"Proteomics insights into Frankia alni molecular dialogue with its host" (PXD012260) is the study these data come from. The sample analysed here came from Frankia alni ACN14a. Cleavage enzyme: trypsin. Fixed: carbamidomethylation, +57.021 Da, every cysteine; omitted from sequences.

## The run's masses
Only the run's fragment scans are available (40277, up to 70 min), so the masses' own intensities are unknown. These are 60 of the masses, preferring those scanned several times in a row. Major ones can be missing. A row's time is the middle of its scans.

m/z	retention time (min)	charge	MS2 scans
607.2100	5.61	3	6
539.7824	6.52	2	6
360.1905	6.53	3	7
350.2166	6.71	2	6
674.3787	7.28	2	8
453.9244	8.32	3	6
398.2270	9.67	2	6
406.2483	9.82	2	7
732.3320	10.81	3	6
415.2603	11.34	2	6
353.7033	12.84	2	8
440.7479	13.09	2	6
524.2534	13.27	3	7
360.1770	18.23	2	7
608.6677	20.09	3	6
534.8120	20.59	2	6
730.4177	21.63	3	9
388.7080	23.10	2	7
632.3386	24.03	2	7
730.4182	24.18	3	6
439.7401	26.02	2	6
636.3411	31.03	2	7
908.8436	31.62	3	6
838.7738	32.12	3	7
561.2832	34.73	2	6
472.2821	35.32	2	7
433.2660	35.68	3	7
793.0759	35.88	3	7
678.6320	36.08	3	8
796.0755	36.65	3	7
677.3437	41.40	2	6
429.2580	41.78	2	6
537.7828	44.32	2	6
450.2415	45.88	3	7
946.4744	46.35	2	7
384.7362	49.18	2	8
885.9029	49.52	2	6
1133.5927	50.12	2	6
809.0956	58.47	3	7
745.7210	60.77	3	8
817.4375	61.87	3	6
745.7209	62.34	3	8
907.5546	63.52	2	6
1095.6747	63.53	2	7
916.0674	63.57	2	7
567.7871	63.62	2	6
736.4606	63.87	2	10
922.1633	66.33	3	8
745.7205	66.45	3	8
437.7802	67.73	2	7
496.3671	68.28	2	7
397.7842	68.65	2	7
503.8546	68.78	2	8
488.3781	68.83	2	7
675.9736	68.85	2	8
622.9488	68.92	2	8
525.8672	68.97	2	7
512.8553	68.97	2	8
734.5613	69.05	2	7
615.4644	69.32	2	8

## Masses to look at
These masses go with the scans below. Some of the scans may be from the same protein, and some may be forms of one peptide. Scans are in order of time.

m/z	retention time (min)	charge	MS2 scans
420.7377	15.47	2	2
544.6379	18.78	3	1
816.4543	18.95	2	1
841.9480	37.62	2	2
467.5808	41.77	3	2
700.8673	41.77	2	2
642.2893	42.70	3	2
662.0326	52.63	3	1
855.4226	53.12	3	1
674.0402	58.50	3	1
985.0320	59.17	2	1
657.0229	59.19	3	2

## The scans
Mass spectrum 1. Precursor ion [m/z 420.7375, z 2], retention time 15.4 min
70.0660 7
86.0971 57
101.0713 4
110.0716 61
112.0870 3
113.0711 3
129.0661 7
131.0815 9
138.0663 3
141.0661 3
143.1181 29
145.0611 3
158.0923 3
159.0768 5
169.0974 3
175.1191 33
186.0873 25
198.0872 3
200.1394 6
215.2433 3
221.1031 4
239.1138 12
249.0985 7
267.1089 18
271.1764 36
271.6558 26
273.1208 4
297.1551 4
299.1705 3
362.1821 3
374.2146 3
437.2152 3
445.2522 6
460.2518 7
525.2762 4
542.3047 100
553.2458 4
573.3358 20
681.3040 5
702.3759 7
Explained peaks: 175.12 -> y1+; 374.21 -> y3+; 445.25 -> y4+; 542.30 -> y5+; 271.66 -> y5++; 129.07 -> b2+; 186.09 -> b3+; 299.17 -> b4+; 525.28 -> y5-NH3+; 101.07 -> a2+; 158.09 -> a3+; 271.18 -> a4+; 169.10 -> PA internal; 297.16 -> PAQ internal; 70.07 -> Imm-P; 86.10 -> Imm-L/I; 112.09 -> Imm-R-NH3
Best hit: AGGIPAQAR
Confidence in the match: 0.99
Source protein: Methyltransferase (FRAAL3003, Q0RLF7)
Another precursor seems to contribute: HEIGIDR [z=2] - 267.11 -> b2+; 437.22 -> b4+; 460.25 -> y4+; 573.34 -> y5+; 702.38 -> y6+

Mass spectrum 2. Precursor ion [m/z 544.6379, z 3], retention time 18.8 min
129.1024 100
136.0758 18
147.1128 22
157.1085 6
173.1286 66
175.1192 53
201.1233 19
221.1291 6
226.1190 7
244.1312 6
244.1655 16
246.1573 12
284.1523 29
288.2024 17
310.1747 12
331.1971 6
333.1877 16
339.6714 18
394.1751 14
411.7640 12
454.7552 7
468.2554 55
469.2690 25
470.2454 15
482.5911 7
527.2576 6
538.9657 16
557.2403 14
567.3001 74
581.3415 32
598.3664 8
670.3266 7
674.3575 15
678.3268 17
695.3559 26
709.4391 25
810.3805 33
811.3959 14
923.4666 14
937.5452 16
Explained peaks: 175.12 -> y1+; 246.16 -> y2+; 333.19 -> y3+; 470.25 -> y4+; 567.30 -> y5+; 284.15 -> y5++; 695.36 -> y6+; 810.38 -> y7+; 923.47 -> y8+; 468.26 -> b4+; 581.34 -> b5+; 709.44 -> b6+; 411.76 -> b7++; 937.55 -> b8+; 469.27 -> b8++; 157.11 -> y1-H2O+; 678.33 -> y6-NH3+; 339.67 -> y6-NH3++; 226.12 -> b4-NH3++; 538.97 -> precursor-NH3+++
Best hit: RPVDLKIDQPHSAR
Confidence in the match: 0.99
Source protein: Methyltransferase (FRAAL3003, Q0RLF7)

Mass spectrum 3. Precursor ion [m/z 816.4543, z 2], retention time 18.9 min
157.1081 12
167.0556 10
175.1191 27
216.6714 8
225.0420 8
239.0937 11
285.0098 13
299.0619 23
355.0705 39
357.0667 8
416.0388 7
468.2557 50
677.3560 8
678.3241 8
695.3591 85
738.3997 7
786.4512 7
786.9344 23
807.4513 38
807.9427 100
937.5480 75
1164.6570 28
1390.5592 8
Same neutral mass as scan 2, in a different charge state and at about the same time. Recurring here: scan 2's b4+, b8+, y1+ and y6+.
Explained peaks: 175.12 -> y1+; 695.36 -> y6+; 1164.66 -> y10+; 738.40 -> y13++; 468.26 -> b4+; 937.55 -> b8+; 157.11 -> y1-H2O+; 677.36 -> y6-H2O+; 807.45 -> precursor-H2O++; 807.94 -> precursor-NH3++
Best hit: RPVDLKIDQPHSAR
Confidence in the match: 0.90
Source protein: Methyltransferase (FRAAL3003, Q0RLF7)

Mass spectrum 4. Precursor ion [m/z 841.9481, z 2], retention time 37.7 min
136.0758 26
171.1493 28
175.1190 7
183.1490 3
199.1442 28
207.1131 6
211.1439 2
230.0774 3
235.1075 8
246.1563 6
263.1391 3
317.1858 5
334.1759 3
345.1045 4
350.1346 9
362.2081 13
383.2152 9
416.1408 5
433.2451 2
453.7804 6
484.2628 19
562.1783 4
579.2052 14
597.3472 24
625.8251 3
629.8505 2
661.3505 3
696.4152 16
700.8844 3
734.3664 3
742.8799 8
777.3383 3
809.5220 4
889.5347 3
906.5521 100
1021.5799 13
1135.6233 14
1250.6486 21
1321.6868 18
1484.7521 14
Explained peaks: 175.12 -> y1+; 246.16 -> y2+; 383.22 -> y3+; 484.26 -> y4+; 597.35 -> y5+; 696.42 -> y6+; 906.55 -> y8+; 453.78 -> y8++; 1021.58 -> y9+; 1135.62 -> y10+; 1250.65 -> y11+; 625.83 -> y11++; 1321.69 -> y12+; 661.35 -> y12++; 1484.75 -> y13+; 742.88 -> y13++; 199.14 -> b2+; 362.21 -> b3+; 433.25 -> b4+; 777.34 -> b7+; 734.37 -> y13-NH3++; 171.15 -> a2+; 183.15 -> PI-CO internal; 207.11 -> YA-CO internal; 211.14 -> PI internal; 230.08 -> DN internal; 235.11 -> YA internal; 263.14 -> VY internal; 334.18 -> VYA internal; 345.10 -> DND internal; 350.13 -> YAD internal; 416.14 -> ADND internal; 136.08 -> Imm-Y
Best hit: VVYADNDPIVLTHAR
Confidence in the match: 0.99
Source protein: Methyltransferase (FRAAL3003, Q0RLF7)

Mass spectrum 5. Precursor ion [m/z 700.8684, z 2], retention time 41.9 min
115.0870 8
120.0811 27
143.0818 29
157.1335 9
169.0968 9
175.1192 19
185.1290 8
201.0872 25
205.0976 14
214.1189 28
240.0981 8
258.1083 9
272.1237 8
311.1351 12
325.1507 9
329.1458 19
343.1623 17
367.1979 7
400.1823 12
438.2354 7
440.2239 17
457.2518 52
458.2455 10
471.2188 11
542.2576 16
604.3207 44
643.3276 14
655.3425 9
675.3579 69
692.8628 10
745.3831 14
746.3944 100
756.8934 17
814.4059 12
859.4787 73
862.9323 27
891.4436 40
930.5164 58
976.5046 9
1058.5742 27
Explained peaks: 175.12 -> y1+; 457.25 -> y4+; 604.32 -> y5+; 675.36 -> y6+; 746.39 -> y7+; 859.48 -> y8+; 930.52 -> y9+; 1058.57 -> y10+; 143.08 -> b2+; 214.12 -> b3+; 343.16 -> b4+; 471.22 -> b5+; 542.26 -> b6+; 655.34 -> b7+; 440.22 -> y4-NH3+; 325.15 -> b4-H2O+; 115.09 -> a2+; 157.13 -> AL-CO internal; 185.13 -> AL internal; 201.09 -> AE internal; 240.10 -> EQ-H2O internal; 258.11 -> EQ internal; 272.12 -> AAE internal; 311.14 -> AEQ-H2O internal; 329.15 -> AEQ internal; 400.18 -> AAEQ internal; 120.08 -> Imm-F
Best hit: AAAEQALAAFPNAR
Confidence in the match: 0.99
Source protein: Methyltransferase (FRAAL3003, Q0RLF7)

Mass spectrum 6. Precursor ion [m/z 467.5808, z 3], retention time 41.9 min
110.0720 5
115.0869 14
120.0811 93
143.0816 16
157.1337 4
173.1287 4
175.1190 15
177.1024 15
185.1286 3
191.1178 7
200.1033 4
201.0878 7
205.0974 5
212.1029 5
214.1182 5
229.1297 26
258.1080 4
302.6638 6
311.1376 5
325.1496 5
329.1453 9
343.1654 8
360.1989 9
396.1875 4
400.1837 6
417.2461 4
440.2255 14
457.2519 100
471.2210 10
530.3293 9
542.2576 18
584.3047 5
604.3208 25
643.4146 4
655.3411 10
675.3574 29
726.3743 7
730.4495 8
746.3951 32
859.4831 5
Same neutral mass as scan 5, at another charge and at about the same time. Shared peaks include scan 5's b6+, b7+, y1+, y4+, y5+, y6+, y7+ and y8+.
Explained peaks: 175.12 -> y1+; 360.20 -> y3+; 457.25 -> y4+; 229.13 -> y4++; 604.32 -> y5+; 302.66 -> y5++; 675.36 -> y6+; 746.40 -> y7+; 859.48 -> y8+; 143.08 -> b2+; 214.12 -> b3+; 343.17 -> b4+; 471.22 -> b5+; 542.26 -> b6+; 655.34 -> b7+; 726.37 -> b8+; 440.23 -> y4-NH3+; 325.15 -> b4-H2O+; 115.09 -> a2+; 157.13 -> AL-CO internal; 185.13 -> AL internal; 200.10 -> QA internal; 201.09 -> AE internal; 212.10 -> PN internal; 258.11 -> EQ internal; 311.14 -> AEQ-H2O internal; 329.15 -> AEQ internal; 400.18 -> AAEQ internal; 120.08 -> Imm-F
Best hit: AAAEQALAAFPNAR
Confidence in the match: 0.99
Source protein: Methyltransferase (FRAAL3003, Q0RLF7)

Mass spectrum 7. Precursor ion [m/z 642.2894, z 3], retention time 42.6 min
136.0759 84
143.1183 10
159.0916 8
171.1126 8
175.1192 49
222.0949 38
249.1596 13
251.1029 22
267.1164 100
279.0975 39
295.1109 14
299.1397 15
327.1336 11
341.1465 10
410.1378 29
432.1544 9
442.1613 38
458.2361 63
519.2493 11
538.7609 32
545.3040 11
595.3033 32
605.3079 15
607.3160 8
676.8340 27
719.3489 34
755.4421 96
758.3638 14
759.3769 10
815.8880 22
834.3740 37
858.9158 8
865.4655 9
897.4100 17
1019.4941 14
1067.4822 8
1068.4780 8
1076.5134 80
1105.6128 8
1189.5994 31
Explained peaks: 175.12 -> y1+; 458.24 -> y4+; 605.31 -> y5+; 719.35 -> y6+; 834.37 -> y7+; 1019.49 -> y9+; 1076.51 -> y10+; 538.76 -> y10++; 1189.60 -> y11+; 595.30 -> y11++; 676.83 -> y12++; 758.36 -> y13++; 815.89 -> y14++; 897.41 -> y15++; 295.11 -> b2+; 410.14 -> b3+; 267.12 -> a2+; 143.12 -> LG-CO internal; 171.11 -> LG internal; 251.10 -> YD-CO internal; 279.10 -> YD internal; 299.14 -> YY-CO internal; 327.13 -> YY internal; 442.16 -> YDY internal; 136.08 -> Imm-Y
Best hit: MYDYYLGGKDNFPADR
Confidence in the match: 0.99
Source protein: Methyltransferase (FRAAL3003, Q0RLF7)

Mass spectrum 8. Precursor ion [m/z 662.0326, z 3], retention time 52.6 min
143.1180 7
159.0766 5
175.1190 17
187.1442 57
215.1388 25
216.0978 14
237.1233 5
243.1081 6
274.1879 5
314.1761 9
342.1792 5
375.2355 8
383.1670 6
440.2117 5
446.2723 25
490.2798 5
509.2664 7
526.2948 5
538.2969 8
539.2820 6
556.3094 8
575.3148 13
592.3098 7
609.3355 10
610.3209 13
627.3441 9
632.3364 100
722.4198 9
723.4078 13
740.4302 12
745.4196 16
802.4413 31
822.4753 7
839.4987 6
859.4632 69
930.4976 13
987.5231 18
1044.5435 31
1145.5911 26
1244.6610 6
Explained peaks: 175.12 -> y1+; 274.19 -> y2+; 375.24 -> y3+; 446.27 -> y4+; 575.31 -> y5+; 632.34 -> y6+; 745.42 -> y7+; 802.44 -> y8+; 859.46 -> y9+; 930.50 -> y10+; 987.52 -> y11+; 1044.54 -> y12+; 1145.59 -> y13+; 1244.66 -> y14+; 215.14 -> b2+; 556.31 -> b6+; 627.34 -> b7+; 740.43 -> b8+; 839.50 -> b9+; 440.21 -> b5-NH3+; 538.30 -> b6-H2O+; 539.28 -> b6-NH3+; 609.34 -> b7-H2O+; 610.32 -> b7-NH3+; 722.42 -> b8-H2O+; 723.41 -> b8-NH3+; 822.48 -> b9-NH3+; 187.14 -> a2+; 159.08 -> TG internal; 216.10 -> TGG internal; 243.11 -> AGN internal; 342.18 -> AGNV internal
Best hit: TLAGNVALVTGGAGGLGEATVR
Confidence in the match: 0.99
Source protein: 3-hydroxyacyl-CoA dehydrogenase type II (Short-chain type dehydrogenase/reductase) (FRAAL3518, Q0RJZ9)

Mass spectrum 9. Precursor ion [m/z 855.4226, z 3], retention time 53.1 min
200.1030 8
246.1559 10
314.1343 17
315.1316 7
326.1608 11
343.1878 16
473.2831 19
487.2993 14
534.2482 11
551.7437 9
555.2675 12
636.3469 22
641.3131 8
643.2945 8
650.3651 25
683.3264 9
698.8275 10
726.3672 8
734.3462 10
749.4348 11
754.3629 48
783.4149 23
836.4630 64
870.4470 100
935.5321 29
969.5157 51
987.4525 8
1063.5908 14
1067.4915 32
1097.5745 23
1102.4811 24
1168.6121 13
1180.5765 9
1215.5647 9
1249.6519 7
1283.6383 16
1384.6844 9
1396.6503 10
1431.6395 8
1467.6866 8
Explained peaks: 246.16 -> y2+; 473.28 -> y5+; 636.35 -> y6+; 783.41 -> y7+; 870.45 -> y8+; 969.52 -> y9+; 1097.57 -> y10+; 1168.61 -> y11+; 1283.64 -> y12+; 1384.68 -> y13+; 343.19 -> b2+; 555.27 -> b4+; 683.33 -> b6+; 754.36 -> b7+; 1067.49 -> b10+; 534.25 -> b10++; 1180.58 -> b11+; 641.31 -> b12++; 1396.65 -> b13+; 698.83 -> b13++; 1467.69 -> b14+; 734.35 -> b14++; 326.16 -> b2-NH3+; 726.37 -> a7+; 200.10 -> AQ internal; 314.13 -> PTD internal; 315.13 -> DAQ internal; 643.29 -> PTDLTD internal
Best hit: WRPDGAAPTDLTDAQVSFYGAVAR
Confidence in the match: 0.99
Source protein: Methyltransferase (FRAAL3003, Q0RLF7)

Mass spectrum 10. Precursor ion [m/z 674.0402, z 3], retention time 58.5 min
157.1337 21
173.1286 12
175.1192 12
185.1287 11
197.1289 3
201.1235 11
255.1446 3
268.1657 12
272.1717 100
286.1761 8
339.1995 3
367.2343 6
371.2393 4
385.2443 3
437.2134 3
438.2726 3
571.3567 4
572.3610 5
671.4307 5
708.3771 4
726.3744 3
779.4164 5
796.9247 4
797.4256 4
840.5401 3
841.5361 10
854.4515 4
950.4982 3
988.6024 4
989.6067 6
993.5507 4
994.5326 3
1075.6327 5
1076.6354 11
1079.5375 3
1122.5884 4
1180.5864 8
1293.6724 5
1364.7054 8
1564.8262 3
Explained peaks: 175.12 -> y1+; 272.17 -> y2+; 708.38 -> y6+; 779.42 -> y7+; 993.55 -> y9+; 1122.59 -> y10+; 726.37 -> y13++; 1564.83 -> y14+; 185.13 -> b2+; 286.18 -> b3+; 385.24 -> b4+; 255.14 -> y2-NH3+; 268.17 -> b3-H2O+; 367.23 -> b4-H2O+; 438.27 -> b5-H2O+; 157.13 -> a2+; 173.13 -> TV-CO internal; 201.12 -> TV internal; 437.21 -> HLAD internal
Best hit: AITVALTEVETLAHLADPR
Confidence in the match: 0.99
Source protein: HTH tetR-type domain-containing protein (FRAAL3088, Q0RL73)

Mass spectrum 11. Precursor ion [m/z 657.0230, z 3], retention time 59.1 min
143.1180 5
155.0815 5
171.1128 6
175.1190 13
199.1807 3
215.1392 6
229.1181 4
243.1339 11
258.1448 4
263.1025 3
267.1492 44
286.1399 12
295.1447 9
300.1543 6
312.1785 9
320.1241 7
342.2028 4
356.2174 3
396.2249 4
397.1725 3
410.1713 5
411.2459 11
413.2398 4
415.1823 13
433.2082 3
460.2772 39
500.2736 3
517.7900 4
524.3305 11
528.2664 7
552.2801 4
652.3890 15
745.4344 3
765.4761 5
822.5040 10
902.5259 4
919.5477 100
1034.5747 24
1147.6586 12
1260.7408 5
Explained peaks: 175.12 -> y1+; 312.18 -> y2+; 411.25 -> y3+; 524.33 -> y4+; 652.39 -> y5+; 765.48 -> y6+; 919.55 -> y8+; 460.28 -> y8++; 1034.57 -> y9+; 517.79 -> y9++; 1147.66 -> y10+; 1260.74 -> y11+; 295.14 -> b2+; 410.17 -> b3+; 902.53 -> y8-NH3+; 267.15 -> a2+; 143.12 -> GL-CO internal; 155.08 -> PG internal; 171.11 -> GL internal; 215.14 -> LE-CO internal; 229.12 -> LD internal; 243.13 -> LE internal; 263.10 -> FD internal; 286.14 -> DGL internal; 300.15 -> GLE internal; 320.12 -> FDG internal; 342.20 -> LLD internal; 356.22 -> LEL internal; 396.22 -> PGLQ internal; 413.24 -> GLEL internal; 415.18 -> DGLE internal; 433.21 -> FDGL internal
Best hit: FFDGLELLDPGLQIVHR
Confidence in the match: 0.99
Source protein: Methyltransferase (FRAAL3003, Q0RLF7)

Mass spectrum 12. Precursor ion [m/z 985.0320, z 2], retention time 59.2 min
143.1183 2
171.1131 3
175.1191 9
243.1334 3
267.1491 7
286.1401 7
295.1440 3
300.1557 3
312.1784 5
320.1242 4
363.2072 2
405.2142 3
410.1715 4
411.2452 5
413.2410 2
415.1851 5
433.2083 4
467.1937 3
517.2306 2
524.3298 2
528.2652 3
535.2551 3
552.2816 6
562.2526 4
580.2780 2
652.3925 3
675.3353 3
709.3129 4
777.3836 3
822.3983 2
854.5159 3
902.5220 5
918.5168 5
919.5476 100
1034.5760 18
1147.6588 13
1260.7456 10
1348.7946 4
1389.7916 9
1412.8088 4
Same neutral mass as scan 11, at another charge and at about the same time. The peaks in common include scan 11's y2+, y3+, y4+, y5+, y8+, y9+, y10+ and y11+.
Explained peaks: 175.12 -> y1+; 312.18 -> y2+; 411.25 -> y3+; 524.33 -> y4+; 652.39 -> y5+; 919.55 -> y8+; 1034.58 -> y9+; 1147.66 -> y10+; 1260.75 -> y11+; 1389.79 -> y12+; 295.14 -> b2+; 410.17 -> b3+; 467.19 -> b4+; 580.28 -> b5+; 709.31 -> b6+; 822.40 -> b7+; 902.52 -> y8-NH3+; 267.15 -> a2+; 552.28 -> a5+; 143.12 -> GL-CO internal; 171.11 -> GL internal; 243.13 -> LE internal; 286.14 -> DGL internal; 300.16 -> GLE internal; 320.12 -> FDG internal; 413.24 -> GLEL internal; 415.19 -> DGLE internal; 433.21 -> FDGL internal
Best hit: FFDGLELLDPGLQIVHR
Confidence in the match: 0.99
Source protein: Methyltransferase (FRAAL3003, Q0RLF7)

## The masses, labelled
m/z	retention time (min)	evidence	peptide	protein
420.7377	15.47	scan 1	AGGIPAQAR	Methyltransferase (Q0RLF7)
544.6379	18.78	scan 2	RPVDLKIDQPHSAR	Methyltransferase (Q0RLF7)
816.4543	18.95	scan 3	RPVDLKIDQPHSAR	Methyltransferase (Q0RLF7)
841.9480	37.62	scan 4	VVYADNDPIVLTHAR	Methyltransferase (Q0RLF7)
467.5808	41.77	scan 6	AAAEQALAAFPNAR	Methyltransferase (Q0RLF7)
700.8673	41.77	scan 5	AAAEQALAAFPNAR	Methyltransferase (Q0RLF7)
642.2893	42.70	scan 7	MYDYYLGGKDNFPADR	Methyltransferase (Q0RLF7)
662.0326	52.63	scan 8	TLAGNVALVTGGAGGLGEATVR	3-hydroxyacyl-CoA dehydrogenase type II (Short-chain type dehydrogenase/reductase) (Q0RJZ9)
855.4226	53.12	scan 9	WRPDGAAPTDLTDAQVSFYGAVAR	Methyltransferase (Q0RLF7)
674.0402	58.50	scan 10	AITVALTEVETLAHLADPR	HTH tetR-type domain-containing protein (Q0RL73)
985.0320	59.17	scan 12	FFDGLELLDPGLQIVHR	Methyltransferase (Q0RLF7)
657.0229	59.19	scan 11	FFDGLELLDPGLQIVHR	Methyltransferase (Q0RLF7)

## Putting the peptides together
- Scans 1, 2, 3, 4, 5, 6, 7, 9, 11 and 12: 7 peptides of Methyltransferase (FRAAL3003, Q0RLF7). These scans cover residues 28-71, 123-137, 233-241 and 249-289 of its 291 residues.